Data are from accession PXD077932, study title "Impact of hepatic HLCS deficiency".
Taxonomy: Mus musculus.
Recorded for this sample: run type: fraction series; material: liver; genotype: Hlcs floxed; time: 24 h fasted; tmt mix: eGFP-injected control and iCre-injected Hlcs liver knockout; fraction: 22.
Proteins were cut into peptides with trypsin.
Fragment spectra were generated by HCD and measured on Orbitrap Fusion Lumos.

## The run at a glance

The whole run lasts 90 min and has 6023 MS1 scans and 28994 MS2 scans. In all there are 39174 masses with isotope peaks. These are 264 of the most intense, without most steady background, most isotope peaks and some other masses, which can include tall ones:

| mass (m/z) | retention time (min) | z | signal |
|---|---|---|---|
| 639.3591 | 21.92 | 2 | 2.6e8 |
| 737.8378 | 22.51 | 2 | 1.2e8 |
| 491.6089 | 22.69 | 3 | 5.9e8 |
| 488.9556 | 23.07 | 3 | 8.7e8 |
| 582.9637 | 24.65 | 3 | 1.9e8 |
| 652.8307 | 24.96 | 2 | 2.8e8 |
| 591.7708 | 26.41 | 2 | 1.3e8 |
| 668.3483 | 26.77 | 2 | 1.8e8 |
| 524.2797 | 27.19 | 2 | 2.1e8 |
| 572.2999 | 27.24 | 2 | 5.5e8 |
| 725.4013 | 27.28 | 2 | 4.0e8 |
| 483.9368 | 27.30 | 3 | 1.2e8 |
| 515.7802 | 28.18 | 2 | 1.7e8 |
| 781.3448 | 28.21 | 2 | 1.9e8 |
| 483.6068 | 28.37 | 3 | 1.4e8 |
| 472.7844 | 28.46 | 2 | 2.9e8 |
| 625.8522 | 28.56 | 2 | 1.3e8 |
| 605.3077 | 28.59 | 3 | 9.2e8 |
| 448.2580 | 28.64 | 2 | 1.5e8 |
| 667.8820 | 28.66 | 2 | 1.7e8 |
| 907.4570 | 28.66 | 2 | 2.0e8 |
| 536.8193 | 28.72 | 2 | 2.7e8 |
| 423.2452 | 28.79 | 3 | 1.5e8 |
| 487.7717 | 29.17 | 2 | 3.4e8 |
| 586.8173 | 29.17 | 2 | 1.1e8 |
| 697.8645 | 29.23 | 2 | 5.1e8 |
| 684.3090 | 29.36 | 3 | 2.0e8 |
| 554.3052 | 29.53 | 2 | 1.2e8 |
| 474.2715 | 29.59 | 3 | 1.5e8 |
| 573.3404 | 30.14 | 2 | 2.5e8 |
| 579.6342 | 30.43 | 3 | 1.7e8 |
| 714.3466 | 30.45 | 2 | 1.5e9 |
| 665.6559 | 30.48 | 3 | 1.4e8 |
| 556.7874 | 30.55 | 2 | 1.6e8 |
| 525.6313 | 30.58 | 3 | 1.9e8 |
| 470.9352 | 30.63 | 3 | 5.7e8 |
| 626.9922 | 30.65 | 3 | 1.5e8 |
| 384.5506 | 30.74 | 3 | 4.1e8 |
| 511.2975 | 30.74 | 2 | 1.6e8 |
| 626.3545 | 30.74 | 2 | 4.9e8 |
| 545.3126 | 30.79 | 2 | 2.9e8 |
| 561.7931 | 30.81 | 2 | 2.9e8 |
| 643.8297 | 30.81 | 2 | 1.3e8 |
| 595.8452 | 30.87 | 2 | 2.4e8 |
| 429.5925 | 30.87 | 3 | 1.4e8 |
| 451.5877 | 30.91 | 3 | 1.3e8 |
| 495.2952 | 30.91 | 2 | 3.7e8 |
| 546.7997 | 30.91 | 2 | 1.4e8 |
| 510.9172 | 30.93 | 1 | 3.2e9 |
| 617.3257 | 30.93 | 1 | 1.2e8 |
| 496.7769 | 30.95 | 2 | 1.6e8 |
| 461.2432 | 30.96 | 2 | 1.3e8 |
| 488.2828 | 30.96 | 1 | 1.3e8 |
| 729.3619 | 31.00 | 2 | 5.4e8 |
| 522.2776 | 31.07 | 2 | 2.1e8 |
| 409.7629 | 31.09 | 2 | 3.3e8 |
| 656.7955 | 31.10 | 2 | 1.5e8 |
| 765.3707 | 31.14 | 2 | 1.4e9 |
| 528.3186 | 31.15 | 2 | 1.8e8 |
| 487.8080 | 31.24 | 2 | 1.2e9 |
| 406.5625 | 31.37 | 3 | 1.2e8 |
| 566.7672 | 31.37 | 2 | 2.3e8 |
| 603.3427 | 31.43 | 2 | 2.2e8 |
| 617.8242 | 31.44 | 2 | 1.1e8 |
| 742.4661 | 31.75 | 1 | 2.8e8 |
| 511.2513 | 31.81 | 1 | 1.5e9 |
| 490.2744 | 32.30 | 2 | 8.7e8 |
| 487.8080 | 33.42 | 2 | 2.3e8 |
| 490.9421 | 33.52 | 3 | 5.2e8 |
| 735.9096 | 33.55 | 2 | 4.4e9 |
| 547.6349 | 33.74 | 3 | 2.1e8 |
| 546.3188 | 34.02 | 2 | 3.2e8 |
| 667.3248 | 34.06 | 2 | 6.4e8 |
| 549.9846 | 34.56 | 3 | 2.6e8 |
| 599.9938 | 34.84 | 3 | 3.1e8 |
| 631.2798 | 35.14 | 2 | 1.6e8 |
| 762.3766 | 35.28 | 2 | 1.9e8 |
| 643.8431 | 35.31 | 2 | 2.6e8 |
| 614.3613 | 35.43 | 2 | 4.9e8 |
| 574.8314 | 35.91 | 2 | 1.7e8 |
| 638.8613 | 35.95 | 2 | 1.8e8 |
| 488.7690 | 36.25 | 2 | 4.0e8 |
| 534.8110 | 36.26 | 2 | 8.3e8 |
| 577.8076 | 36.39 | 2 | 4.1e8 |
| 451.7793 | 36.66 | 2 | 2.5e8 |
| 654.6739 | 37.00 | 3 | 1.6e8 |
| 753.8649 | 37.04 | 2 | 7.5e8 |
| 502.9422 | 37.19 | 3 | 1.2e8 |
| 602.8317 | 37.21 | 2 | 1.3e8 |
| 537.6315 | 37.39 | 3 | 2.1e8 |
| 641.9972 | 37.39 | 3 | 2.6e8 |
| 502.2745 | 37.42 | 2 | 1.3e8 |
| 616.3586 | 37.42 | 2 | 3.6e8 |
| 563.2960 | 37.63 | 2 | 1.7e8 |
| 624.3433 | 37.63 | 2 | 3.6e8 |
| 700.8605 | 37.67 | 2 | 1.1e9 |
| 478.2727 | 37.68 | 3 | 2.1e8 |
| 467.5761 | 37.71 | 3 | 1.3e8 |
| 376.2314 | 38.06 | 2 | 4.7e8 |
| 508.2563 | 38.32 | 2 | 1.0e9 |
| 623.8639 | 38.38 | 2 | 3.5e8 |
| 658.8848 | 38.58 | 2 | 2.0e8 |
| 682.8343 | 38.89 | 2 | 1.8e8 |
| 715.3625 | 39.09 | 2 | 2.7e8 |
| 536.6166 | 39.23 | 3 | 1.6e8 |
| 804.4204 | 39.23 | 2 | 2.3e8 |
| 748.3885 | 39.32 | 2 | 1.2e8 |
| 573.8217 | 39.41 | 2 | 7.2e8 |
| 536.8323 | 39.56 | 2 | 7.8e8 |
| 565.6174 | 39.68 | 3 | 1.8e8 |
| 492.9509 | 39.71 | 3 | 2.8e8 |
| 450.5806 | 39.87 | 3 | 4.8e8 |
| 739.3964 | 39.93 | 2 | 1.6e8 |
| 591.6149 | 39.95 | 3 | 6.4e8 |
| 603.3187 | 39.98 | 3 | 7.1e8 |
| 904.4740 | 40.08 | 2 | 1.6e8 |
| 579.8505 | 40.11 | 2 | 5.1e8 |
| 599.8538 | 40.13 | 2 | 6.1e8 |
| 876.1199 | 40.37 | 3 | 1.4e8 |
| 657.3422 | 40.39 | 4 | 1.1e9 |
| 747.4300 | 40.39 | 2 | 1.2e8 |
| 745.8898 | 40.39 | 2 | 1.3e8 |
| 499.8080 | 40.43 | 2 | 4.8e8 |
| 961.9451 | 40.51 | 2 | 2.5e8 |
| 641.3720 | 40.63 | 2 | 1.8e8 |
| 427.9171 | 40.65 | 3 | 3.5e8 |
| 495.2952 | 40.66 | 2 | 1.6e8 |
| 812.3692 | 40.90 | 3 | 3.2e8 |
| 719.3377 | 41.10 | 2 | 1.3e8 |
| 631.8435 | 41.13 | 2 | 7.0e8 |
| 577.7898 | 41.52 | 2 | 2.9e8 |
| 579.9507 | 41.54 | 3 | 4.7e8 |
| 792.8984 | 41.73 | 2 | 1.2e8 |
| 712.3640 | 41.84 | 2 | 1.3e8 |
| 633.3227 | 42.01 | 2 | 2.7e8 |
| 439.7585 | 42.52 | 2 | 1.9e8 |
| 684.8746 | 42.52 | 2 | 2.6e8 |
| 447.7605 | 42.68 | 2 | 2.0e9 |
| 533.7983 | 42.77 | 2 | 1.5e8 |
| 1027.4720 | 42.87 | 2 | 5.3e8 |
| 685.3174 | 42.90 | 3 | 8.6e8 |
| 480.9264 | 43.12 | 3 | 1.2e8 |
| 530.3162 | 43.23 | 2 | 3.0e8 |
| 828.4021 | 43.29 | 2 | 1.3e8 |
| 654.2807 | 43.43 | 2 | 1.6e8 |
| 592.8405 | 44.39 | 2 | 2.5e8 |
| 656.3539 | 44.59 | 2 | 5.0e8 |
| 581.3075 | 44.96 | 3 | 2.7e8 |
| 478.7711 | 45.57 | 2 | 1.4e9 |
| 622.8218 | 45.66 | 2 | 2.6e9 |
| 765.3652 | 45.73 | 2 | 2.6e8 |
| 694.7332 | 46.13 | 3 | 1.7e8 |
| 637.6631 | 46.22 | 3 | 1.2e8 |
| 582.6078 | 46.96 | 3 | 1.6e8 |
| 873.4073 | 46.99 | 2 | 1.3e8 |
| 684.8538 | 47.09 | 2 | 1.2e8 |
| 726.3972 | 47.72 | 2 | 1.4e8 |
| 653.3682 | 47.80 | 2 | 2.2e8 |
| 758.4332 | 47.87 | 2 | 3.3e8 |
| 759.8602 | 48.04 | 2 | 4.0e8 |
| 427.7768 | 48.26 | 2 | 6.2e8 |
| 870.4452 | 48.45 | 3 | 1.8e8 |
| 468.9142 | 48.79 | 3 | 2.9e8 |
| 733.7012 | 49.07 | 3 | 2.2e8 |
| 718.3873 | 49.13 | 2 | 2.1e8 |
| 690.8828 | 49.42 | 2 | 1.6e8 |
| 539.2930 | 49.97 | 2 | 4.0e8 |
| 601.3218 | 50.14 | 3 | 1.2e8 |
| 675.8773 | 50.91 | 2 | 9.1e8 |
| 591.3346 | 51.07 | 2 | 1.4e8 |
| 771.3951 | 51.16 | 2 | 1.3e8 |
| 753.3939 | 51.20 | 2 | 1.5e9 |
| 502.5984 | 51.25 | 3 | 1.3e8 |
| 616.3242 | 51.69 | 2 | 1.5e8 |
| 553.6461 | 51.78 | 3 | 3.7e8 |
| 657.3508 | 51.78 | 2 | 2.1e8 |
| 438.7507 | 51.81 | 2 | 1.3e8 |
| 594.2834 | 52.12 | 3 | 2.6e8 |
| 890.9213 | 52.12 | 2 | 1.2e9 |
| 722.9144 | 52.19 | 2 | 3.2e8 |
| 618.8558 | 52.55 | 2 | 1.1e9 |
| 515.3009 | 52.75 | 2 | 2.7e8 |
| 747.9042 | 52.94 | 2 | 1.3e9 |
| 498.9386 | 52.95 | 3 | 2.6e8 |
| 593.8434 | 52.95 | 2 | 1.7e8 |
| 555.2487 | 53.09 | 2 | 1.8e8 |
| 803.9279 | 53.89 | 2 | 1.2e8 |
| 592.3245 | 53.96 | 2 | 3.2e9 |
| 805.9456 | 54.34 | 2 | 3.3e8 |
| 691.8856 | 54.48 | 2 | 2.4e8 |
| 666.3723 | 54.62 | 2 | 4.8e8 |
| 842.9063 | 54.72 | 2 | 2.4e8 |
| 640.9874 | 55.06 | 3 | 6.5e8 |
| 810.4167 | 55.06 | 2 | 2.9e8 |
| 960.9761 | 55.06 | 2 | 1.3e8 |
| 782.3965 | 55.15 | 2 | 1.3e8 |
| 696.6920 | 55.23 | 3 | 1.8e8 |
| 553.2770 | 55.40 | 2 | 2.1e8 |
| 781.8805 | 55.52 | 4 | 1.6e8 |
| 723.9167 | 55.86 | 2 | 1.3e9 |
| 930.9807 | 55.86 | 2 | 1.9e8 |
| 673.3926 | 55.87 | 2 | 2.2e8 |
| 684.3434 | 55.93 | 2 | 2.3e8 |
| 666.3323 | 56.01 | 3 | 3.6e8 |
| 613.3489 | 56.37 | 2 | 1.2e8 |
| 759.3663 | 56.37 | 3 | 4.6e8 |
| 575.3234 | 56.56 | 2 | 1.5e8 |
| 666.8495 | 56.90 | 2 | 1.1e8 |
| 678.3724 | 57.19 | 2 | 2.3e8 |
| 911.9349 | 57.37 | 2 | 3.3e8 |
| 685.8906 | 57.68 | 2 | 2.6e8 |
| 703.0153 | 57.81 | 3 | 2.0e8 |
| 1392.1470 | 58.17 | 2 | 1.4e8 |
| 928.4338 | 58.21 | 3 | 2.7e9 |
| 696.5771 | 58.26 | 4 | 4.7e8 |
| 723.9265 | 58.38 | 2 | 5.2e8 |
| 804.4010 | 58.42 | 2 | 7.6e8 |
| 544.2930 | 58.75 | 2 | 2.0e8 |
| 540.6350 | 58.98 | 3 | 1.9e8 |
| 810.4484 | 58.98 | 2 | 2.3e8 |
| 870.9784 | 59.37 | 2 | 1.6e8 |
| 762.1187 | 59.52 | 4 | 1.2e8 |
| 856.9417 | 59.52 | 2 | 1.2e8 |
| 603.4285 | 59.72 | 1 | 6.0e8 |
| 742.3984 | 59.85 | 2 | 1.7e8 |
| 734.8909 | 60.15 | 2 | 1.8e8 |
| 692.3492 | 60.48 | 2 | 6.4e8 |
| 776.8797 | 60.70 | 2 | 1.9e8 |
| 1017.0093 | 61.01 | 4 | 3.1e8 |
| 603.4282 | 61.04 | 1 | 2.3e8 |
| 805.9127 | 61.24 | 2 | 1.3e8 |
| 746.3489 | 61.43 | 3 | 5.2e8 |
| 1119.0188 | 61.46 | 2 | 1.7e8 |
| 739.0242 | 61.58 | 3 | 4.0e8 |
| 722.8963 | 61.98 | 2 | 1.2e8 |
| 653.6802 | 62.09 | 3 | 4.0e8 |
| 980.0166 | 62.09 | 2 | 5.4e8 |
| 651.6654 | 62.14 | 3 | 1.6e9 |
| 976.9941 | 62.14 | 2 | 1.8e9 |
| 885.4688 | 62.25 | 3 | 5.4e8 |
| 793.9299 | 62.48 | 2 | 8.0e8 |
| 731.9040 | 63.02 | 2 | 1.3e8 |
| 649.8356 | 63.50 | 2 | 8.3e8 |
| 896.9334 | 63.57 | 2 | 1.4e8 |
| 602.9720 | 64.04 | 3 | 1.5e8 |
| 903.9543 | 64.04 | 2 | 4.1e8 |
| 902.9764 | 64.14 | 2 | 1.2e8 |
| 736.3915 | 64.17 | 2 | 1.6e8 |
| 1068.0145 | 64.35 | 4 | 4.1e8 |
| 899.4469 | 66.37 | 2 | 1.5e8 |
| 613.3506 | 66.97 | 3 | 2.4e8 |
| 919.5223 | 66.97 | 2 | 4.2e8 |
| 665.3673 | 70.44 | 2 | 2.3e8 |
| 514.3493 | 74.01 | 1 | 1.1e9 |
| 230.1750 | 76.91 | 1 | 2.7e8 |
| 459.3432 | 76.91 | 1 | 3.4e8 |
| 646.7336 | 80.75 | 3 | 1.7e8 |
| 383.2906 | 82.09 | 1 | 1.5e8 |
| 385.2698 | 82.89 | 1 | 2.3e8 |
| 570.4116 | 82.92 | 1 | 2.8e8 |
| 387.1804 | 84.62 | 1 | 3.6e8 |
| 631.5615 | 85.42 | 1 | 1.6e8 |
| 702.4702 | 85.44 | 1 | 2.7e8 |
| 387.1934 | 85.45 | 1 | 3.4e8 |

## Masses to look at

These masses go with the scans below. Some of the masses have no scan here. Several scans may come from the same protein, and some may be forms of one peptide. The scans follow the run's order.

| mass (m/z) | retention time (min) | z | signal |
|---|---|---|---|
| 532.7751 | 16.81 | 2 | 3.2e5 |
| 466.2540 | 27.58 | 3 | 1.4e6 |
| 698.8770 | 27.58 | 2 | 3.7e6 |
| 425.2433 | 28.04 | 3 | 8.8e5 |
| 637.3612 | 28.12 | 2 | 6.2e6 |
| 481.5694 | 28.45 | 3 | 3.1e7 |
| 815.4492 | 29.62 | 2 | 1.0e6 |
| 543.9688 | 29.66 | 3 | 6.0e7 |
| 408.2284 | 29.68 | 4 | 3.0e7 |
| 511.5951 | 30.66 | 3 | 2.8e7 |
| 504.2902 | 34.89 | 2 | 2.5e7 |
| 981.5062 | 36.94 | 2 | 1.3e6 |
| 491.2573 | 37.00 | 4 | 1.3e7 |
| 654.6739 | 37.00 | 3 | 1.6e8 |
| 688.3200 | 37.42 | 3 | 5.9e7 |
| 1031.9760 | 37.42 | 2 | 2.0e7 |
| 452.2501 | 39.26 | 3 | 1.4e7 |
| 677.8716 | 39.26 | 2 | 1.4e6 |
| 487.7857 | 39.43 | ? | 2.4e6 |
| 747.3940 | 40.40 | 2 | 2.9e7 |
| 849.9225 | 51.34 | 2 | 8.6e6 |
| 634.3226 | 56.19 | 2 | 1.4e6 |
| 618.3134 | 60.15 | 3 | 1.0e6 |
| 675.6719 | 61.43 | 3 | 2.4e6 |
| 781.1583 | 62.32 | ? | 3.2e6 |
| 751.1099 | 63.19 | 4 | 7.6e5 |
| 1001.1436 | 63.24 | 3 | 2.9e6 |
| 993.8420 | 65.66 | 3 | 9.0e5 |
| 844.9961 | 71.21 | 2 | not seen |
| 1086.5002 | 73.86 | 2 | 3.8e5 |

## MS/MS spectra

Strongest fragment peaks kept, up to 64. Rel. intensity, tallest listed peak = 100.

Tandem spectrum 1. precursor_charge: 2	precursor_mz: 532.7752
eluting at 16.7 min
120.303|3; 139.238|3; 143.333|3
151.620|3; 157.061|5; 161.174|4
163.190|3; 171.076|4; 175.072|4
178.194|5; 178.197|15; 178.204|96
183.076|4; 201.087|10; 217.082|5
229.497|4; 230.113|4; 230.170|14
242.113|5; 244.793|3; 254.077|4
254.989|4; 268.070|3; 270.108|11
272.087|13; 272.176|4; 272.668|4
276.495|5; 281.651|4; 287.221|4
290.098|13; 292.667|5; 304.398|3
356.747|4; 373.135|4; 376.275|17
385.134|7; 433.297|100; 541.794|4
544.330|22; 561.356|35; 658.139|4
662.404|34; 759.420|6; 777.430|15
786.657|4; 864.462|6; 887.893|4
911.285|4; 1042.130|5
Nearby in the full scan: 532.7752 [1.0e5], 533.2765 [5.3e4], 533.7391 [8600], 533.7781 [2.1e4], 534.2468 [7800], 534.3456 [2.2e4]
Fragment ions:
376.28 y1 +K[TMT6plex]
433.30 y2 +G
561.36 y3 +Q
662.40 y4 +T
777.43 y5 +D
864.46 y6 +S
201.09 b2 +[Acetyl]-AS
544.33 y3-17
759.42 y5-18
183.08 b2-18
270.11 b3-18
385.13 b4-18
157.06 internal SS-18
175.07 internal SS
217.08 internal DT
230.11 internal TQ
272.09 internal SSD-18
290.10 internal SSD
230.17 cleaved tag
Ranked matches: {"[Acetyl]-ASSDTQGK[TMT6plex]": "99%"}

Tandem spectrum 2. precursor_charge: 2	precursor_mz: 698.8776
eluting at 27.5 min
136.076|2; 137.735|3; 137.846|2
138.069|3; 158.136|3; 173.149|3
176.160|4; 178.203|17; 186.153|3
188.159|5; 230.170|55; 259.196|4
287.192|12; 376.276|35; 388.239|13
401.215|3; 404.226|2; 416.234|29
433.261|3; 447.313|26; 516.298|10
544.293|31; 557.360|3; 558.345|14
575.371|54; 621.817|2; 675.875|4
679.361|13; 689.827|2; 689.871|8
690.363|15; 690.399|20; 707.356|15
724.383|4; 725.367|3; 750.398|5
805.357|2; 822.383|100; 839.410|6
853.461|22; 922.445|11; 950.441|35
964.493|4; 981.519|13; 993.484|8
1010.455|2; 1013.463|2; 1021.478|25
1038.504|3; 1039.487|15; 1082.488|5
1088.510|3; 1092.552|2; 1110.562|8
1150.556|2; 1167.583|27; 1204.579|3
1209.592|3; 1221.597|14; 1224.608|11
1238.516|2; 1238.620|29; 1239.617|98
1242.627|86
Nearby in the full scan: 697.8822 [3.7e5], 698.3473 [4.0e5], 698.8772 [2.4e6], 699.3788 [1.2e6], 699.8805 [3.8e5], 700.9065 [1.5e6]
Fragment ions:
376.28 y1 +K[TMT6plex]
447.31 y2 +A
575.37 y3 +Q
690.40 y4 +D
853.46 y5 +Y
981.52 y6 +Q
1110.56 y7 +E
287.19 b1 +[TMT6plex]-G
416.23 b2 +E
544.29 b3 +Q
707.36 b4 +Y
822.38 b5 +D
950.44 b6 +Q
1021.48 b7 +A
557.36 y3-18
558.35 y3-17
964.49 y6-17
1092.55 y7-18
805.36 b5-17
259.20 a1
388.24 a2
516.30 a3
679.36 a4
922.45 a6
993.48 a7
689.87 prec-18^2
690.36 prec-17^2
136.08 immonium Y
230.17 cleaved tag
Ranked matches: {"[TMT6plex]-GEQYDQAK[TMT6plex]": "99%"}

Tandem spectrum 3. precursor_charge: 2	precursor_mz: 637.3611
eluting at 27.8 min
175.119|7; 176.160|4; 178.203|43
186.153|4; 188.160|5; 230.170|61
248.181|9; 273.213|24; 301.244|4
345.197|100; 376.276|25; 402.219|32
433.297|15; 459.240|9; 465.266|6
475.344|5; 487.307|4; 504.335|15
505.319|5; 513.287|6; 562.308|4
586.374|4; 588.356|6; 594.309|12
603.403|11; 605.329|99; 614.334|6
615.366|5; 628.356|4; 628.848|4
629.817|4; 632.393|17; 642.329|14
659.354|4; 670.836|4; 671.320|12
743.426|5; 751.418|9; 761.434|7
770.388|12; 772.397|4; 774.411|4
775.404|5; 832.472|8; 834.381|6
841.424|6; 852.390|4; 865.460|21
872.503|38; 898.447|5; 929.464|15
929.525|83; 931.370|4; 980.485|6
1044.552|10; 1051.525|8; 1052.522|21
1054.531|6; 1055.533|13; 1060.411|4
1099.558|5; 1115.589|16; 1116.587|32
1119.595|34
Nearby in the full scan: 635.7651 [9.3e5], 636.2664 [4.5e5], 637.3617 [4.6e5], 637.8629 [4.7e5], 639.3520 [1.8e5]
Fragment ions:
376.28 y1 +K[TMT6plex]
433.30 y2 +G
504.34 y3 +A
632.39 y4 +Q
761.43 y5 +E
832.47 y6 +A
929.53 y7 +P
465.27 y7^2
345.20 b1 +[TMT6plex]-D
513.29 b3 +PA
642.33 b4 +E
770.39 b5 +Q
841.42 b6 +A
898.45 b7 +G
487.31 y3-17
615.37 y4-17
743.43 y5-18
614.33 a4
628.36 prec-18^2
628.85 prec-17^2
230.17 cleaved tag
Ranked matches: {"[TMT6plex]-DPAEQAGK[TMT6plex]": "99%"}

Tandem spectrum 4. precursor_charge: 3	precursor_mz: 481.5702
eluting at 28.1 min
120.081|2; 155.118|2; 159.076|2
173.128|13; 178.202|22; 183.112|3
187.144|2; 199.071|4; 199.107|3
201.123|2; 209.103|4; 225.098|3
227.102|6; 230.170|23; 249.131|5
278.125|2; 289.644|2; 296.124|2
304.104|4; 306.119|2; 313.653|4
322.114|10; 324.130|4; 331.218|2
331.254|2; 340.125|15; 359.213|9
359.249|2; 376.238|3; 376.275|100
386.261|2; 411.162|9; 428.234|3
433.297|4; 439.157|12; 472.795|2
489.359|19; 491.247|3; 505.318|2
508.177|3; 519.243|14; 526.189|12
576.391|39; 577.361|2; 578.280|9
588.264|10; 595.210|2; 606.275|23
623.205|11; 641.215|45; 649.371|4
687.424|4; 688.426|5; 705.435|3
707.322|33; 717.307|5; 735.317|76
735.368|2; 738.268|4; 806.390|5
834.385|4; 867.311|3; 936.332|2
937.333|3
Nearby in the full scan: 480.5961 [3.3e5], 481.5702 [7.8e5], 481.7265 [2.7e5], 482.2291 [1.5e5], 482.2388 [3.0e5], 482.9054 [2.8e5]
Fragment ions:
376.28 y1 +K[TMT6plex]
489.36 y2 +I
576.39 y3 +S
705.44 y4 +E
340.13 b3 +DSH
411.16 b4 +A
526.19 b5 +D
641.22 b6 +D
738.27 b7 +P
867.31 b8 +E
359.25 y1-17
687.42 y4-18
322.11 b3-18
508.18 b5-18
623.21 b6-18
936.33 b9-18
173.13 internal SI-28
183.11 internal SI-18
199.11 internal PE-28
201.12 internal SI
209.10 internal HA
225.10 internal SH
227.10 internal PE
324.13 internal HAD
439.16 internal HADD
230.17 cleaved tag
Ranked matches: {"DSHADDPESIK[TMT6plex]": "99%"}

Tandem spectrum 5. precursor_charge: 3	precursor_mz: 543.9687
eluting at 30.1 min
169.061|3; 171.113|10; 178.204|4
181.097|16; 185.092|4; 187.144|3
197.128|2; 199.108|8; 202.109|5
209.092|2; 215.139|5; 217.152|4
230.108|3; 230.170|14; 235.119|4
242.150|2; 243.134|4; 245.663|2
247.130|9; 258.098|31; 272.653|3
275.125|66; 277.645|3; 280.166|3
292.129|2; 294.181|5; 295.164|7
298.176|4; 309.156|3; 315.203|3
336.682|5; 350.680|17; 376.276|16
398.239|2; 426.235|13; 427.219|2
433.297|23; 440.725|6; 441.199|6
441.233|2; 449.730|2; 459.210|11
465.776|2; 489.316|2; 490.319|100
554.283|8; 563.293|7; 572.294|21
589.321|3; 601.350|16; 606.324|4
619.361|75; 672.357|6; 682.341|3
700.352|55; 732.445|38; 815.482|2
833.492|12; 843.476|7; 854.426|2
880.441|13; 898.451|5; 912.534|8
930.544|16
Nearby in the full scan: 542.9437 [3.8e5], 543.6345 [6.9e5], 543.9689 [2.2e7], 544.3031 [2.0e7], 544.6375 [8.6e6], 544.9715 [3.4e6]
Fragment ions:
376.28 y1 +K[TMT6plex]
433.30 y2 +G
217.15 y2^2
490.32 y3 +G
245.66 y3^2
619.36 y4 +E
732.45 y5 +L
833.49 y6 +T
930.54 y7 +P
465.78 y7^2
275.13 b2 +HH
459.21 b4 +PS
230.11 b4^2
572.29 b5 +I
700.35 b6 +Q
350.68 b6^2
898.45 b8 +PT
449.73 b8^2
601.35 y4-18
815.48 y6-18
912.53 y7-18
441.20 b4-18
554.28 b5-18
277.65 b5-18^2
682.34 b6-18
880.44 b8-18
440.73 b8-18^2
247.13 a2
672.36 a6
171.11 internal PT-28
181.10 internal PT-18
185.09 internal PS
187.14 internal TL-28
197.13 internal TL-18
199.11 internal PT
215.14 internal TL
235.12 internal HP
242.15 internal IQ
243.13 internal LE
280.17 internal PSI-18
298.18 internal PSI
426.24 internal PSIQ
441.23 internal PTLE
230.17 cleaved tag
Ranked matches: {"HHPSIQPTLEGGK[TMT6plex]": "99%"}

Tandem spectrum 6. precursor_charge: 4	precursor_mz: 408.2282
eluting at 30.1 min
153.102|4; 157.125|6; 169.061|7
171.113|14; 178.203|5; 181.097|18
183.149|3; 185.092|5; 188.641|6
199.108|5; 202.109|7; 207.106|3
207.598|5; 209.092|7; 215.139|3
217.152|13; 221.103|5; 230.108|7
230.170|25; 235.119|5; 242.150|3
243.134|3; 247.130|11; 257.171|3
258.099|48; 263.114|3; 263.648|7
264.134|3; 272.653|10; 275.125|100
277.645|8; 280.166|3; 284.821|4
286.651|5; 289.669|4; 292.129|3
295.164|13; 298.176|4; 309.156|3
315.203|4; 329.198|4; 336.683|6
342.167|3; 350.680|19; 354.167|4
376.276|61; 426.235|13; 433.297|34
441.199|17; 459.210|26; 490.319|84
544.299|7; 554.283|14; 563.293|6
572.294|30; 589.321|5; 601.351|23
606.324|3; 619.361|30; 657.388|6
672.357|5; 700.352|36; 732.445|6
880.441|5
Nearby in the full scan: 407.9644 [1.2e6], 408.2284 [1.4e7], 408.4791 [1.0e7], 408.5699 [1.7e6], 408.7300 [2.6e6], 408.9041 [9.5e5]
Same neutral mass as scan 5, in a different charge state and at about the same time. The peaks in common include that scan's b6, b6^2, y1, y2, y2^2, y3, y4 and y5.
Fragment ions:
376.28 y1 +K[TMT6plex]
188.64 y1^2
433.30 y2 +G
217.15 y2^2
490.32 y3 +G
619.36 y4 +E
732.45 y5 +L
275.13 b2 +HH
459.21 b4 +PS
230.11 b4^2
572.29 b5 +I
286.65 b5^2
700.35 b6 +Q
350.68 b6^2
601.35 y4-18
354.17 b3-18
441.20 b4-18
221.10 b4-18^2
554.28 b5-18
277.65 b5-18^2
342.17 b6-17^2
880.44 b8-18
247.13 a2
544.30 a5
672.36 a6
171.11 internal PT-28
181.10 internal PT-18
185.09 internal PS
199.11 internal PT
215.14 internal TL
235.12 internal HP
242.15 internal IQ
243.13 internal LE
280.17 internal PSI-18
298.18 internal PSI
426.24 internal PSIQ
230.17 cleaved tag
Ranked matches: {"HHPSIQPTLEGGK[TMT6plex]": "99%"}

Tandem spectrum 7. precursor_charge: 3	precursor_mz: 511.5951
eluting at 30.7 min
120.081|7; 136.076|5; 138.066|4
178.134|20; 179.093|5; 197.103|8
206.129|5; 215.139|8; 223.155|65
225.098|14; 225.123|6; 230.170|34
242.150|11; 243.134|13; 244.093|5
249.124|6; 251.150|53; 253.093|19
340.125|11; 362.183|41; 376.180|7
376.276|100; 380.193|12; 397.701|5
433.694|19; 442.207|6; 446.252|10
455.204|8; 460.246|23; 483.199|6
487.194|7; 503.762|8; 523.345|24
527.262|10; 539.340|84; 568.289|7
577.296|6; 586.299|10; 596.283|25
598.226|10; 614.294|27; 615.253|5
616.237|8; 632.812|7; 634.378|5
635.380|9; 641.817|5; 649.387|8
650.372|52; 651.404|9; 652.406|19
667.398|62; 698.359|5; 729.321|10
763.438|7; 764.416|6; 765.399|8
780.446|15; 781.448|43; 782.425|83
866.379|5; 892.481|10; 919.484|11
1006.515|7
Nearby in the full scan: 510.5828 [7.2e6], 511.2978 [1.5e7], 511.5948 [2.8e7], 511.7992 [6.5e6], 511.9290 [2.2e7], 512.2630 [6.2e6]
Fragment ions:
376.28 y1 +K[TMT6plex]
539.34 y2 +Y
667.40 y3 +Q
782.43 y4 +D
919.48 y5 +H
460.25 y5^2
1006.52 y6 +S
503.76 y6^2
577.30 y7^2 +F
641.82 y8^2 +E
698.36 y9^2 +L
251.15 b2 +HL
380.19 b3 +E
527.26 b4 +F
614.29 b5 +S
376.18 b6^2 +H
866.38 b7 +D
433.69 b7^2
649.39 y3-18
650.37 y3-17
764.42 y4-18
765.40 y4-17
568.29 y7-18^2
632.81 y8-18^2
362.18 b3-18
596.28 b5-18
223.16 a2
586.30 a5
197.10 internal SH-28
215.14 internal LE-28
225.10 internal SH
225.12 internal LE-18
243.13 internal LE
244.09 internal DQ
253.09 internal HD
340.13 internal SHD
487.19 internal FSHD
120.08 immonium F
136.08 immonium Y
230.17 cleaved tag
Ranked matches: {"HLEFSHDQYK[TMT6plex]": "99%"}

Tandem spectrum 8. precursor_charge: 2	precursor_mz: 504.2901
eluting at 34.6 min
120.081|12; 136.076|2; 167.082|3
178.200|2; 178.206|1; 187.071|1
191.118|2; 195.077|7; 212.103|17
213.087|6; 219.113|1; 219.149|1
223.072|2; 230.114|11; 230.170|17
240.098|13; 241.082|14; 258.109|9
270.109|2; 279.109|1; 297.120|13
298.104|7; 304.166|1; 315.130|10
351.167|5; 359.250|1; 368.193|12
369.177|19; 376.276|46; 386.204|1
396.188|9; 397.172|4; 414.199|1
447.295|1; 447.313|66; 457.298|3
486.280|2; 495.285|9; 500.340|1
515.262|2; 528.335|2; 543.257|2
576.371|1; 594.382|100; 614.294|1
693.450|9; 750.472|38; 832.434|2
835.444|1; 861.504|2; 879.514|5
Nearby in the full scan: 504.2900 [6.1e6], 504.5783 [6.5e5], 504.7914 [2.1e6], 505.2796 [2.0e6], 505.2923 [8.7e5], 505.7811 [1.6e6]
Fragment ions:
376.28 y1 +K[TMT6plex]
447.31 y2 +A
594.38 y3 +F
693.45 y4 +V
750.47 y5 +G
879.51 y6 +E
258.11 b2 +QE
315.13 b3 +G
414.20 b4 +V
359.25 y1-17
576.37 y3-18
861.50 y6-18
240.10 b2-18
241.08 b2-17
297.12 b3-18
298.10 b3-17
396.19 b4-18
397.17 b4-17
543.26 b5-18
614.29 b6-18
230.11 a2
386.20 a4
495.29 prec-18^2
187.07 internal EG
191.12 internal FA-28
219.11 internal FA
304.17 internal GVF
120.08 immonium F
230.17 cleaved tag
Ranked matches: {"QEGVFAK[TMT6plex]": "99%"}

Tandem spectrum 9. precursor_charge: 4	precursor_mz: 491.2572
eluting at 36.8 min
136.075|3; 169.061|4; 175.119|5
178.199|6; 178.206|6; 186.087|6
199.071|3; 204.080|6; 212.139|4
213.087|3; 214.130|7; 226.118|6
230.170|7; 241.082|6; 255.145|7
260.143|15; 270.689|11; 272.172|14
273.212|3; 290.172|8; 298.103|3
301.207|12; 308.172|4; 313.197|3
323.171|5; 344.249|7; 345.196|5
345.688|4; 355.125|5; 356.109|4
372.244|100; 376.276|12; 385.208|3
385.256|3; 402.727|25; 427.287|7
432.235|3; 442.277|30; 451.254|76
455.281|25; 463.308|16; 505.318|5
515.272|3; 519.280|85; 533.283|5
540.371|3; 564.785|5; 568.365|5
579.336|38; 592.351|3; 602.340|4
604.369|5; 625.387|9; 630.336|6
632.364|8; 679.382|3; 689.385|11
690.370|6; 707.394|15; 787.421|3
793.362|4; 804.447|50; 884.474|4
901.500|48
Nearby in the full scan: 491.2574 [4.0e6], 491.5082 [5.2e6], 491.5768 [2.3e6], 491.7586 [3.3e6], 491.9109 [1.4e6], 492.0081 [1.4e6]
Fragment ions:
175.12 y1 +R
272.17 y2 +P
385.26 y3 +L
442.28 y4 +G
579.34 y5 +H
290.17 y5^2
707.39 y6 +Q
804.45 y7 +P
402.73 y7^2
901.50 y8 +P
451.25 y8^2
301.21 b1 +[TMT6plex]-A
372.24 b2 +A
519.28 b3 +M[Oxidation]
632.36 b4 +L
689.39 b5 +G
255.15 y2-17
690.37 y6-17
345.69 y6-17^2
787.42 y7-17
884.47 y8-17
455.28 b3-64
568.37 b4-64
625.39 b5-64
273.21 a1
344.25 a2
604.37 a4
186.09 internal GQ
213.09 internal DP
226.12 internal PQ
308.17 internal HGL
323.17 internal PPQ
533.28 internal PQHGL
630.34 internal PPQHGL
230.17 cleaved tag
Ranked matches: {"[TMT6plex]-AAM[Oxidation]LGQEDPPQHGLPR": "99%"}

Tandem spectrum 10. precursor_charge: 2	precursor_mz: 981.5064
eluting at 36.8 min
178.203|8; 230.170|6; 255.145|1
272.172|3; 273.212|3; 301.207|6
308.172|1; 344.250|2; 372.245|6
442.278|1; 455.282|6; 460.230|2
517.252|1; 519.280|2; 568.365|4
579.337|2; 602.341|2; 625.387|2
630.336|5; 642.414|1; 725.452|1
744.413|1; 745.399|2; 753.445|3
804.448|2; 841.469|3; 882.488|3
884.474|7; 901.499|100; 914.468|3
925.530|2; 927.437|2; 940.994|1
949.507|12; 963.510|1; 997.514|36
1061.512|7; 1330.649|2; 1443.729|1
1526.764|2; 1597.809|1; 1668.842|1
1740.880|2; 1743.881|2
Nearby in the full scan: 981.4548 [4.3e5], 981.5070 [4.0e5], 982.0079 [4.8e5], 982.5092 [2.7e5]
The same neutral mass as scan 9, at another charge and at about the same time. The peaks in common include scan 9's b1, b2, b3, y2, y4, y5, y7 and y8.
Fragment ions:
272.17 y2 +PR
442.28 y4 +GL
579.34 y5 +H
804.45 y7 +PQ
901.50 y8 +P
1330.65 y12
1443.73 y13 +L
301.21 b1 +[TMT6plex]-A
372.25 b2 +A
519.28 b3 +M[Oxidation]
1061.51 b8
255.15 y2-17
884.47 y8-17
1526.76 y14-64
1597.81 y15-64
455.28 b3-64
568.37 b4-64
625.39 b5-64
753.45 b6-64
882.49 b7-64
997.51 b8-64
273.21 a1
344.25 a2
949.51 prec-64^2
308.17 internal HGL
460.23 internal PPQH
517.25 internal PPQHG
630.34 internal PPQHGL
230.17 cleaved tag
Ranked matches: {"[TMT6plex]-AAM[Oxidation]LGQEDPPQHGLPR": "99%"}

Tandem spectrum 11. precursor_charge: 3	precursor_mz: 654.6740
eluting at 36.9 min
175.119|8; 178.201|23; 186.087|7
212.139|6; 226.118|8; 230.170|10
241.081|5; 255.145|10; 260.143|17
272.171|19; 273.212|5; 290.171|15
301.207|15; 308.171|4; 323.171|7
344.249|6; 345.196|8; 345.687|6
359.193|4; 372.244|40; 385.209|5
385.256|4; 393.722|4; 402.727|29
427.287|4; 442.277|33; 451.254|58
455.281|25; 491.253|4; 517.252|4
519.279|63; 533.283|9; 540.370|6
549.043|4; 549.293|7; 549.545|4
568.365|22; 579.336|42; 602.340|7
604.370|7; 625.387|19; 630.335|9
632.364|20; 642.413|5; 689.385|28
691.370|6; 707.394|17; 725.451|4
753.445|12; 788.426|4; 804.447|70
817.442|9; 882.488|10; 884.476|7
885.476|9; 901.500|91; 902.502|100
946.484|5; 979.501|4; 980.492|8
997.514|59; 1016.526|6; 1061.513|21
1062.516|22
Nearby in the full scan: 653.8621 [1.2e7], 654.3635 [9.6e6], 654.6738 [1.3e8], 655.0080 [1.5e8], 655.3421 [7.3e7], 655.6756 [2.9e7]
The same neutral mass as scan 9, in a different charge state and at about the same time. Shared peaks include scan 9's y4, y5, y5^2, y6, y7, y7^2, y8 and y8^2.
Fragment ions:
175.12 y1 +R
272.17 y2 +P
385.26 y3 +L
442.28 y4 +G
579.34 y5 +H
290.17 y5^2
707.39 y6 +Q
804.45 y7 +P
402.73 y7^2
901.50 y8 +P
451.25 y8^2
1016.53 y9 +D
301.21 b1 +[TMT6plex]-A
372.24 b2 +A
519.28 b3 +M[Oxidation]
632.36 b4 +L
689.39 b5 +G
817.44 b6 +Q
946.48 b7 +E
1061.51 b8 +D
255.15 y2-17
345.69 y6-17^2
884.48 y8-17
455.28 b3-64
568.37 b4-64
625.39 b5-64
753.45 b6-64
882.49 b7-64
997.51 b8-64
273.21 a1
344.25 a2
604.37 a4
186.09 internal GQ
226.12 internal PQ
308.17 internal HGL
323.17 internal PPQ
517.25 internal PPQHG
533.28 internal PQHGL
630.34 internal PPQHGL
230.17 cleaved tag
902.50 y8+i
1062.52 b8+i
Ranked matches: {"[TMT6plex]-AAM[Oxidation]LGQEDPPQHGLPR": "99%"}

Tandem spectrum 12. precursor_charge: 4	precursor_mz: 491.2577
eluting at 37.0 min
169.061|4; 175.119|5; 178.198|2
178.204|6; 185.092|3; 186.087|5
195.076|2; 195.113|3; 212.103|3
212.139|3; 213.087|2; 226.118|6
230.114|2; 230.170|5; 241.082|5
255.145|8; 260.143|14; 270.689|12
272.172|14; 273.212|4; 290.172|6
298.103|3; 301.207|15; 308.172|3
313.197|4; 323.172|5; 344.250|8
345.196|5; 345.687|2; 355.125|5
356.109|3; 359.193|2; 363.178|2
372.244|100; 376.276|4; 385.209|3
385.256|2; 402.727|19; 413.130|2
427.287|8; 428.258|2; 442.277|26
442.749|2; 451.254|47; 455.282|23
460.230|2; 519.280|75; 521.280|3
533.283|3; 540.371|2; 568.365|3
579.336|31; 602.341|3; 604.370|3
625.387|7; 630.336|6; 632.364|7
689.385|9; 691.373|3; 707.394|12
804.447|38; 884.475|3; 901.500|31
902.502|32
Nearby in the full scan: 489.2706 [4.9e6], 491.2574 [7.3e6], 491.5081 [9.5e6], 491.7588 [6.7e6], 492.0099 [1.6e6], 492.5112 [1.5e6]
Same neutral mass as scan 11, at another charge and at about the same time. Shared peaks include scan 11's y4, y5, y5^2, y6, y7, y7^2, y8 and y8^2.
Fragment ions:
175.12 y1 +R
272.17 y2 +P
385.26 y3 +L
442.28 y4 +G
579.34 y5 +H
290.17 y5^2
707.39 y6 +Q
804.45 y7 +P
402.73 y7^2
901.50 y8 +P
451.25 y8^2
301.21 b1 +[TMT6plex]-A
372.24 b2 +A
519.28 b3 +M[Oxidation]
632.36 b4 +L
689.39 b5 +G
255.15 y2-17
345.69 y6-17^2
884.48 y8-17
455.28 b3-64
568.37 b4-64
625.39 b5-64
273.21 a1
344.25 a2
604.37 a4
185.09 internal DP-28
186.09 internal GQ
195.11 internal PP
213.09 internal DP
226.12 internal PQ
308.17 internal HGL
323.17 internal PPQ
363.18 internal PQH
460.23 internal PPQH
533.28 internal PQHGL
630.34 internal PPQHGL
230.17 cleaved tag
902.50 y8+i
Ranked matches: {"[TMT6plex]-AAM[Oxidation]LGQEDPPQHGLPR": "99%"}

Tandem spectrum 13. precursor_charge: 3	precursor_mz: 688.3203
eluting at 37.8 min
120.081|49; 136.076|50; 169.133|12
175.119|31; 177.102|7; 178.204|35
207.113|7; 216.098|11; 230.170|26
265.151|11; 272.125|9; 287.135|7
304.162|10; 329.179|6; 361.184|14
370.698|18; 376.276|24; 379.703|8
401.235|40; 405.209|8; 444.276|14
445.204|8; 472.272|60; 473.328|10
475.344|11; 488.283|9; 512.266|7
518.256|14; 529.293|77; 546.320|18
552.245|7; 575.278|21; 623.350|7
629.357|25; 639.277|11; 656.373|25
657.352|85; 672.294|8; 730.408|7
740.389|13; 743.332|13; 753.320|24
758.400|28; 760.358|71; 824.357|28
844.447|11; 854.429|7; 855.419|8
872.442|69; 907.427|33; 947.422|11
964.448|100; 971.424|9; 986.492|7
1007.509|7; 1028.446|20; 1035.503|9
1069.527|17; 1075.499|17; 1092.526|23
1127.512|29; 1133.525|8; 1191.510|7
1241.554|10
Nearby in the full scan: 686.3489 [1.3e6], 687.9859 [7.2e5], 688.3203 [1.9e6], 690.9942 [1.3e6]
Fragment ions:
175.12 y1 +R
304.16 y2 +E
552.25 y4 +TM[Oxidation]
639.28 y5 +S
753.32 y6 +N
824.36 y7 +A
971.42 y8 +F
1028.45 y9 +G
1191.51 y10 +Y
401.24 b2 +[TMT6plex]-GN
472.27 b3 +A
529.29 b4 +G
657.35 b5 +Q
758.40 b6 +T
872.44 b7 +N
1035.50 b8 +Y
1092.53 b9 +G
287.14 y2-17
575.28 y5-64
760.36 y7-64
907.43 y8-64
964.45 y9-64
1127.51 y10-64
1241.55 y11-64
512.27 b4-17
740.39 b6-18
854.43 b7-18
855.42 b7-17
1075.50 b9-17
444.28 a3
629.36 a5
730.41 a6
844.45 a7
1007.51 a8
216.10 internal TN
120.08 immonium F
136.08 immonium Y
230.17 cleaved tag
Ranked matches: {"[TMT6plex]-GNAGQTNYGFANSTM[Oxidation]ER": "99%"}

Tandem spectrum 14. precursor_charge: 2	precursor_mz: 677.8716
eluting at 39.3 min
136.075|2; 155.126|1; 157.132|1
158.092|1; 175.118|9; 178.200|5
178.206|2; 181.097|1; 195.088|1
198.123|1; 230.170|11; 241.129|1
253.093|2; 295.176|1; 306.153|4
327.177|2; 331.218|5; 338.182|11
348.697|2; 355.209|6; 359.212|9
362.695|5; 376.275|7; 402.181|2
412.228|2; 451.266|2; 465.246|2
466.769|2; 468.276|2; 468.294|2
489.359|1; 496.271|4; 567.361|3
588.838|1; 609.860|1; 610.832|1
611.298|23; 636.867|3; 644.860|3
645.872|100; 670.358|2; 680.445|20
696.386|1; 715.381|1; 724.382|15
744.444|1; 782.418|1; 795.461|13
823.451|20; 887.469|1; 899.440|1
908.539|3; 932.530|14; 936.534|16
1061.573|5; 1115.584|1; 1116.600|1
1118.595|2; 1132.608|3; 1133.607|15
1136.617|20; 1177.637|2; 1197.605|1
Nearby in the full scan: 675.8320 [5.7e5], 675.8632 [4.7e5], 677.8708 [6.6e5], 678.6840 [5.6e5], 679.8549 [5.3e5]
Fragment ions:
175.12 y1 +R
744.44 y6
359.21 b1 +[TMT6plex]-E
496.27 b2 +H
611.30 b3 +D
724.38 b4 +L
362.70 b4^2
823.45 b5 +V
412.23 b5^2
936.53 b6 +L
158.09 y1-17
355.21 y3-64
402.18 y3-17
468.29 y4-64
567.36 y5-64
680.45 y6-64
932.53 y8-64
331.22 a1
468.28 a2
696.39 a4
795.46 a5
908.54 a6
645.87 prec-64^2
465.25 internal HDLV
230.17 cleaved tag
Ranked matches: {"[TMT6plex]-EHDLVLPM[Oxidation]R": "99%"}

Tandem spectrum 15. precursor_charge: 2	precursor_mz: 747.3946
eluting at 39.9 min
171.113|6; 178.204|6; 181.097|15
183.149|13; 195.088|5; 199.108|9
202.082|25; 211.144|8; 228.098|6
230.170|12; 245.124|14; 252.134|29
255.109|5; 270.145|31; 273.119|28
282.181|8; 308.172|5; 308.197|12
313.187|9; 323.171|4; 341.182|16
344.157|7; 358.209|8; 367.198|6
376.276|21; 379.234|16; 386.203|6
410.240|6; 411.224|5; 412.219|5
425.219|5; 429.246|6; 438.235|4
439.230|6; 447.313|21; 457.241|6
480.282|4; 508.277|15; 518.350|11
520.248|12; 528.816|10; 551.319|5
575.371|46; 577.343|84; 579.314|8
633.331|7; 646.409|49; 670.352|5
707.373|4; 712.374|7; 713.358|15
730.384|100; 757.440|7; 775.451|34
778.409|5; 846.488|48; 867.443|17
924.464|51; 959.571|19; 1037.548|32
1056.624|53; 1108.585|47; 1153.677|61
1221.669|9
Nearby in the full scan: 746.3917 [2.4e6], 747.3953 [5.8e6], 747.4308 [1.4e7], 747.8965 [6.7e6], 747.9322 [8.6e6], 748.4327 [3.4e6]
Fragment ions: no assignments
Ranked matches: unassigned

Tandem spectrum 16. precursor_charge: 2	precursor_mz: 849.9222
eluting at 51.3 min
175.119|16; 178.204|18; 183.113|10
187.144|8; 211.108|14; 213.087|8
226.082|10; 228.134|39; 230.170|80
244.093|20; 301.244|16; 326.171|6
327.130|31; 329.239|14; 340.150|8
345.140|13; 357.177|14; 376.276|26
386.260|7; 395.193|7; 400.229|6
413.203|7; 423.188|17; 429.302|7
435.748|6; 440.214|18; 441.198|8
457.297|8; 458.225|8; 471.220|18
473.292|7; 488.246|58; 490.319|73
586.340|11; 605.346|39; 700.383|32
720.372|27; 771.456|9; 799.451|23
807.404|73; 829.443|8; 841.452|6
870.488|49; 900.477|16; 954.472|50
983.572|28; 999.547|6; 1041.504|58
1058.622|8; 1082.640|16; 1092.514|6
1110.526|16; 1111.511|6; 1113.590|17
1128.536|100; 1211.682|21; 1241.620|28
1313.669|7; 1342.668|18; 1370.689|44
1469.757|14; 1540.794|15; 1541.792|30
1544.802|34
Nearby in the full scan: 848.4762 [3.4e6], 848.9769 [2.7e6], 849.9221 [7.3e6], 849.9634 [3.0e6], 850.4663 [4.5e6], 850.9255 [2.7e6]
Fragment ions:
376.28 y1 +K[TMT6plex]
490.32 y2 +N
605.35 y3 +D
720.37 y4 +D
807.40 y5 +S
954.47 y6 +F
1041.50 y7 +S
1128.54 y8 +S
1241.62 y9 +L
1342.67 y10 +T
228.13 b2 +LN
357.18 b3 +E
458.23 b4 +T
473.29 y2-17
1110.53 y8-18
1111.51 y8-17
211.11 b2-17
340.15 b3-17
440.21 b4-18
441.20 b4-17
226.08 internal NE-18
244.09 internal NE
327.13 internal NET-18
345.14 internal NET
230.17 cleaved tag
Ranked matches: {"LNETLSSFSDDNK[TMT6plex]": "99%"}

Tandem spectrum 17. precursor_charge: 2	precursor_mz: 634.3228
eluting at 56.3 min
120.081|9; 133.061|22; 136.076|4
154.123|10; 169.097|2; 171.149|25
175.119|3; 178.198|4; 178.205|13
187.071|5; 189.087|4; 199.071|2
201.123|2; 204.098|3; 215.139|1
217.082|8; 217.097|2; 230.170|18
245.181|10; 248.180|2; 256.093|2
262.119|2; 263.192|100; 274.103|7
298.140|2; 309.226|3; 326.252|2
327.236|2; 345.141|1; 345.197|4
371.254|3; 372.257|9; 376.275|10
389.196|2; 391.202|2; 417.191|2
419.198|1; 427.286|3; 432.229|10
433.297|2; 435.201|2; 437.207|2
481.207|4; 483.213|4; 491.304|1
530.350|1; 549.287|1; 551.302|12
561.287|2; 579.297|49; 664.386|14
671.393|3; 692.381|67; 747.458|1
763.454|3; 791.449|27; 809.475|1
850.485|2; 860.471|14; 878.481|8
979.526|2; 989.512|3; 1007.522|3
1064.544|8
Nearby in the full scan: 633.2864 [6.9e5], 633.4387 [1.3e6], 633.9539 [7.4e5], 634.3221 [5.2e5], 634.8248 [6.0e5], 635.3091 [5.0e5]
Fragment ions:
133.06 y1 +N
204.10 y2 +A
345.20 b1 +[TMT6plex]-D
432.23 b2 +S
579.30 b3 +F
692.38 b4 +I
791.45 b5 +V
878.48 b6 +S
1007.52 b7 +E
1064.54 b8 +G
187.07 y2-17
561.29 b3-18
860.47 b6-18
989.51 b7-18
551.30 a3
664.39 a4
763.45 a5
850.49 a6
979.53 a7
189.09 internal SE-28
199.07 internal SE-18
217.08 internal SE
256.09 internal SEG-18
274.10 internal SEG
345.14 internal SEGA
120.08 immonium F
230.17 cleaved tag
Ranked matches: {"[TMT6plex]-DSFIVSEGAN": "99%"}

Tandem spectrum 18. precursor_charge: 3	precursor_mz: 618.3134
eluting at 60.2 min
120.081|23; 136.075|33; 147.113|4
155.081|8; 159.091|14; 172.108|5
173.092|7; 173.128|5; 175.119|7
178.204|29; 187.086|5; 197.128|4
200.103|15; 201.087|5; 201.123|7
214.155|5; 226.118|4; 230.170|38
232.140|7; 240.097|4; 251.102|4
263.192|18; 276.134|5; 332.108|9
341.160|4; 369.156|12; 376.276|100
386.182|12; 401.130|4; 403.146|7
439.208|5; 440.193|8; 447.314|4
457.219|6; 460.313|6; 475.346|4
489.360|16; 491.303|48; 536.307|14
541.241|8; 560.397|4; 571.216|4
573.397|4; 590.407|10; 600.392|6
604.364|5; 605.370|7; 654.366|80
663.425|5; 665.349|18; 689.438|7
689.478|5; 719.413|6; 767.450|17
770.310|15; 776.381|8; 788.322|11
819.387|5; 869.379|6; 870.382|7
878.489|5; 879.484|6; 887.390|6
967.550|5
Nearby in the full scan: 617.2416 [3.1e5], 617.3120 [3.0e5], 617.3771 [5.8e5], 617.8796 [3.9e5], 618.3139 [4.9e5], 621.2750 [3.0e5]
Fragment ions:
376.28 y1 +K[TMT6plex]
491.30 y2 +D
654.37 y3 +Y
767.45 y4 +I
200.10 b2 +QA
386.18 b3 +W
457.22 b4 +A
788.32 b7 +TDD
887.39 b8 +V
878.49 y5-17
369.16 b3-17
439.21 b4-18
440.19 b4-17
541.24 b5-17
770.31 b7-18
869.38 b8-18
172.11 a2
155.08 internal AT-18
173.09 internal AT
332.11 internal TDD
403.15 internal ATDD
136.08 immonium Y
159.09 immonium W
230.17 cleaved tag
Ranked matches: {"QAWATDDVAQIYDK[TMT6plex]": "99%"}

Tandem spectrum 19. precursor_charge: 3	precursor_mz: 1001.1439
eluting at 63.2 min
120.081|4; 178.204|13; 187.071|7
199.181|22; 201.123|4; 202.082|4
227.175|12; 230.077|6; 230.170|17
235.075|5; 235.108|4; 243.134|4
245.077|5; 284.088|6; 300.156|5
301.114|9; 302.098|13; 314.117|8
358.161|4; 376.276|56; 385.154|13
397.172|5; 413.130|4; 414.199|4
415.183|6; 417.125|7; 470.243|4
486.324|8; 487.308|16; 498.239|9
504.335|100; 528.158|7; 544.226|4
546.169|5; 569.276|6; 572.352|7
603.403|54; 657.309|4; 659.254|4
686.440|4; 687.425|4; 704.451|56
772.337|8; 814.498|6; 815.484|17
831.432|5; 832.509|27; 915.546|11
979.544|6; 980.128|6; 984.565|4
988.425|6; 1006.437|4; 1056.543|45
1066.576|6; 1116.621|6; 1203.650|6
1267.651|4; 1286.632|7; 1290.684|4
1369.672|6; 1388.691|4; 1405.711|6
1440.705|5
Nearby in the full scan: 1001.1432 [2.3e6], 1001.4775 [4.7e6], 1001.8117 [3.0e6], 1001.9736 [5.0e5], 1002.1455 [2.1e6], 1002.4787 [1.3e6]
Fragment ions:
376.28 y1 +K[TMT6plex]
504.34 y2 +Q
603.40 y3 +V
704.45 y4 +T
832.51 y5 +Q
979.54 y6 +M[Oxidation]
1066.58 y7 +S
1267.65 y9 +SN
227.18 b2 +LL
657.31 b6
772.34 b7 +D
1006.44 b9 +FS
486.32 y2-18
487.31 y2-17
686.44 y4-18
687.43 y4-17
814.50 y5-18
815.48 y5-17
915.55 y6-64
1116.62 y8-64
1203.65 y9-64
1290.68 y10-64
1405.71 y11-64
988.43 b9-18
199.18 a2
187.07 internal GE
201.12 internal SL
202.08 internal SN
230.08 internal ND
235.08 internal SM[Oxidation]
235.11 internal FS
243.13 internal LE
245.08 internal ED
284.09 internal EDG-18
300.16 internal DAL
301.11 internal NDA
302.10 internal EDG
358.16 internal LED
414.20 internal LNDA
415.18 internal LEDG
417.13 internal DGED
120.08 immonium F
230.17 cleaved tag
Ranked matches: {"LLEDGEDFSLNDALDSSNSM[Oxidation]QTVQK[TMT6plex]": "99%"}

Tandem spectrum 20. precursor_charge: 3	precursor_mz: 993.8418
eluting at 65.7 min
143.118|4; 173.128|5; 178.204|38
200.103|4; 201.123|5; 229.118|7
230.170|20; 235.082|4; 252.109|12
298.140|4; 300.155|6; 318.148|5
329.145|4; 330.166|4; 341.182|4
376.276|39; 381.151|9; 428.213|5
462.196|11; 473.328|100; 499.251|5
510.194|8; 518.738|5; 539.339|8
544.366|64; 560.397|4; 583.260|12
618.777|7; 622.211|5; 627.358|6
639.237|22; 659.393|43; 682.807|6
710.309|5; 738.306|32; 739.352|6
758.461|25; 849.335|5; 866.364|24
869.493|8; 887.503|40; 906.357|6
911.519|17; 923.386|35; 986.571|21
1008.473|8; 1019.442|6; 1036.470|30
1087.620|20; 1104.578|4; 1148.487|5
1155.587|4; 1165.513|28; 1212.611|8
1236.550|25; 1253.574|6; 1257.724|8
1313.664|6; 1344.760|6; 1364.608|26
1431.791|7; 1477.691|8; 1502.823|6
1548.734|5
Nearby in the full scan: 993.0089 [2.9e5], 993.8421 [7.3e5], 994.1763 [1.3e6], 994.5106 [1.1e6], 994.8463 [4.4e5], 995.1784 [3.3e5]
Fragment ions:
376.28 y1 +K[TMT6plex]
473.33 y2 +P
544.37 y3 +A
659.39 y4 +D
758.46 y5 +V
887.50 y6 +E
986.57 y7 +V
1087.62 y8 +T
1257.72 y10 +GL
1344.76 y11 +S
1431.79 y12 +S
1502.82 y13 +A
252.11 b2 +NH
381.15 b3 +E
510.19 b4 +E
639.24 b5 +E
738.31 b6 +V
866.36 b7 +Q
923.39 b8 +G
462.20 b8^2
1036.47 b9 +L
518.74 b9^2
1165.51 b10 +E
583.26 b10^2
1236.55 b11 +A
618.78 b11^2
1364.61 b12 +Q
682.81 b12^2
1477.69 b13 +I
739.35 b13^2
1548.73 b14 +A
869.49 y6-18
235.08 b2-17
622.21 b5-17
849.34 b7-17
906.36 b8-17
1019.44 b9-17
1148.49 b10-17
710.31 a6
1008.47 a9
173.13 internal TV-28
200.10 internal AQ
201.12 internal TV
229.12 internal EV
300.16 internal GLE
329.15 internal EAQ
330.17 internal TVE
428.21 internal QGLE
230.17 cleaved tag
Ranked matches: {"NHEEEVQGLEAQIASSGLTVEVDAPK[TMT6plex]": "99%"}

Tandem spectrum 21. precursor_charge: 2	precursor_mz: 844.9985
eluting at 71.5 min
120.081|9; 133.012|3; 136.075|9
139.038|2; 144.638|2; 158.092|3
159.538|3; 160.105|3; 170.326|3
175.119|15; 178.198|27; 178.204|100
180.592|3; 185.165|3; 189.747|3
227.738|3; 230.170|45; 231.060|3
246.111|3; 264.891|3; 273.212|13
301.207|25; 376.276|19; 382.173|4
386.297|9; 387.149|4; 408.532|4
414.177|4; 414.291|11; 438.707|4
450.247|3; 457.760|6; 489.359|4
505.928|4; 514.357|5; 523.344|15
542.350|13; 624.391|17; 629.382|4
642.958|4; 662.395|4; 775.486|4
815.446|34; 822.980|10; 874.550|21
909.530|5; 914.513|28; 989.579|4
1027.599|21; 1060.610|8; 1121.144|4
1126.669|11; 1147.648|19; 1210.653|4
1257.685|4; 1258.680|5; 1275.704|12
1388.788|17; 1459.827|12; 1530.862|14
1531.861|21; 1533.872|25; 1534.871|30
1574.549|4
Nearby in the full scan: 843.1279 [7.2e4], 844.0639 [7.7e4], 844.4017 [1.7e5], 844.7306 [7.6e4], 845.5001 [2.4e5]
Fragment ions:
175.12 y1 +R
450.25 y4 +FGA
662.40 y6 +VL
775.49 y7 +I
874.55 y8 +V
989.58 y9 +D
1060.61 y10 +A
1147.65 y11 +S
1275.70 y12 +Q
1388.79 y13 +L
301.21 b1 +[TMT6plex]-A
414.29 b2 +L
542.35 b3 +Q
629.38 b4 +S
815.45 b6 +AD
914.51 b7 +V
1027.60 b8 +I
1126.67 b9 +V
158.09 y1-17
1257.69 y12-18
1258.68 y12-17
273.21 a1
386.30 a2
514.36 a3
120.08 immonium F
230.17 cleaved tag
Ranked matches: {"[TMT6plex]-ALQSADVIVLFGAR": "99%"}

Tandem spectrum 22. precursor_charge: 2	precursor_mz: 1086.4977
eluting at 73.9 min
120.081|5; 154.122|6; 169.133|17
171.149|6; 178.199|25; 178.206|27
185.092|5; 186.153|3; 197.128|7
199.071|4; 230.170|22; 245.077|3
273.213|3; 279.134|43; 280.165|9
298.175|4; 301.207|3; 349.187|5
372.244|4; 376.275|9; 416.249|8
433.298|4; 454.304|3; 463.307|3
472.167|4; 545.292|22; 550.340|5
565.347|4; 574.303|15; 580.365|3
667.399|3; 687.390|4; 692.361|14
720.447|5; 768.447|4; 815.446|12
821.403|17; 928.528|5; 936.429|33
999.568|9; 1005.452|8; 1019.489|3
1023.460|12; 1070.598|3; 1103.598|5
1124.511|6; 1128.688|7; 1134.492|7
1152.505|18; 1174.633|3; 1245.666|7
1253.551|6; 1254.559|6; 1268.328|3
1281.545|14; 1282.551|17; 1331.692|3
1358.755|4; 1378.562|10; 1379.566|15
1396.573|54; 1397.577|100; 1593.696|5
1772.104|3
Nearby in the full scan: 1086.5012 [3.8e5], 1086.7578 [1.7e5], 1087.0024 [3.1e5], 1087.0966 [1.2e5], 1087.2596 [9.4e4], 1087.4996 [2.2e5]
Fragment ions:
279.13 y2 +PY
416.25 b1 +[TMT6plex]-W
545.29 b2 +E
692.36 b3 +F
821.40 b4 +E
936.43 b5 +D
1023.46 b6 +S
1152.51 b7 +E
1281.55 b8 +E
1396.57 b9 +D
1005.45 b6-18
1134.49 b7-18
1378.56 b9-18
1124.51 a7
1253.55 a8
280.17 internal PVT-18
298.18 internal PVT
120.08 immonium F
230.17 cleaved tag
1254.56 a8+i
1282.55 b8+i
1379.57 b9-18+i
Ranked matches: {"[TMT6plex]-WEFEDSEEDPVTSIPY": "99%"}

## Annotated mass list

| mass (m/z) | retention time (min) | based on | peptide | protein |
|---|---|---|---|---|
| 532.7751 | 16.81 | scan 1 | [Acetyl]-ASSDTQGK[TMT6plex] | Kmo |
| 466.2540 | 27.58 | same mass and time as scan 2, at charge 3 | [TMT6plex]-GEQYDQAK[TMT6plex] | Cnot1 |
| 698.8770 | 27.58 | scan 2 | [TMT6plex]-GEQYDQAK[TMT6plex] | Cnot1 |
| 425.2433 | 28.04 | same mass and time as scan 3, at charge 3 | [TMT6plex]-DPAEQAGK[TMT6plex] | Eif4g3 |
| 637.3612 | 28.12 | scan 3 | [TMT6plex]-DPAEQAGK[TMT6plex] | Eif4g3 |
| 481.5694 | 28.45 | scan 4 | DSHADDPESIK[TMT6plex] | Eif4g3 |
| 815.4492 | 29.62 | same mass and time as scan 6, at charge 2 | HHPSIQPTLEGGK[TMT6plex] | Etfdh |
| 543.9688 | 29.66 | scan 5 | HHPSIQPTLEGGK[TMT6plex] | Etfdh |
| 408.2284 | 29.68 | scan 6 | HHPSIQPTLEGGK[TMT6plex] | Etfdh |
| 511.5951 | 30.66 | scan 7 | HLEFSHDQYK[TMT6plex] | Nans |
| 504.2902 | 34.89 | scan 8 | QEGVFAK[TMT6plex] | Fasn |
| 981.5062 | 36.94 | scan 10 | [TMT6plex]-AAM[Oxidation]LGQEDPPQHGLPR | Fasn |
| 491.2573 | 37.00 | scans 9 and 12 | [TMT6plex]-AAM[Oxidation]LGQEDPPQHGLPR | Fasn |
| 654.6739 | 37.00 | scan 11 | [TMT6plex]-AAM[Oxidation]LGQEDPPQHGLPR | Fasn |
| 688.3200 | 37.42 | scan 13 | [TMT6plex]-GNAGQTNYGFANSTM[Oxidation]ER | Fasn |
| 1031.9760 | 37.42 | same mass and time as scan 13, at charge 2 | [TMT6plex]-GNAGQTNYGFANSTM[Oxidation]ER | Fasn |
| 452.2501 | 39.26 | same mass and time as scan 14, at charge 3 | [TMT6plex]-EHDLVLPM[Oxidation]R | Fasn |
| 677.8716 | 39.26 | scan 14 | [TMT6plex]-EHDLVLPM[Oxidation]R | Fasn |
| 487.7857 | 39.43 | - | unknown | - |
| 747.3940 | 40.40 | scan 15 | unknown | - |
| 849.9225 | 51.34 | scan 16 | LNETLSSFSDDNK[TMT6plex] | Usp47 |
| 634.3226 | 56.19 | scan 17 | [TMT6plex]-DSFIVSEGAN | Hacl1 |
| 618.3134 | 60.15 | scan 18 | QAWATDDVAQIYDK[TMT6plex] | Cnot1 |
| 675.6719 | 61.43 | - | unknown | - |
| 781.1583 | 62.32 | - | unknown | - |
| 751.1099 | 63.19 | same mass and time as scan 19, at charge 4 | LLEDGEDFSLNDALDSSNSM[Oxidation]QTVQK[TMT6plex] | Krt18 (or a close relative) |
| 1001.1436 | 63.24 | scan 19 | LLEDGEDFSLNDALDSSNSM[Oxidation]QTVQK[TMT6plex] | Krt18 (or a close relative) |
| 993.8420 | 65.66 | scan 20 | NHEEEVQGLEAQIASSGLTVEVDAPK[TMT6plex] | Krt18 (or a close relative) |
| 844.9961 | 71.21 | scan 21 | [TMT6plex]-ALQSADVIVLFGAR | Hacl1 |
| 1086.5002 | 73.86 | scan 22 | [TMT6plex]-WEFEDSEEDPVTSIPY | Usp47 |

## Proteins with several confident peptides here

- Scans 2 and 18: 2 peptides of CCR4-NOT transcription complex subunit 1 (Cnot1, Q6ZQ08). These scans cover residues 549-556 and 1600-1613 of its 2375 residues.
- Scans 3 and 4: 2 peptides of Eukaryotic translation initiation factor 4 gamma 3 (Eif4g3, Q80XI3). These scans cover residues 735-745 and 1548-1555 of its 1579 residues.
- Scans 8, 9, 10, 11, 12, 13 and 14: 4 peptides of Fatty acid synthase (Fasn, P19096). These scans cover residues 667-673, 1160-1175, 2020-2036 and 2163-2171 of its 2504 residues.
- Scans 16 and 22: 2 peptides of Ubiquitin carboxyl-terminal hydrolase 47 (Usp47, Q8BY87). These scans cover residues 219-234 and 1098-1110 of its 1376 residues.
- Scans 17 and 21: 2 peptides of 2-hydroxyacyl-CoA lyase 1 (Hacl1, Q9QXE0). These scans cover residues 272-285 and 394-403 of its 581 residues.
- Scans 19 and 20: 2 peptides of Keratin, type I cytoskeletal 18 (Krt18, P05784). These scans cover residues 209-234 and 376-400 of its 423 residues.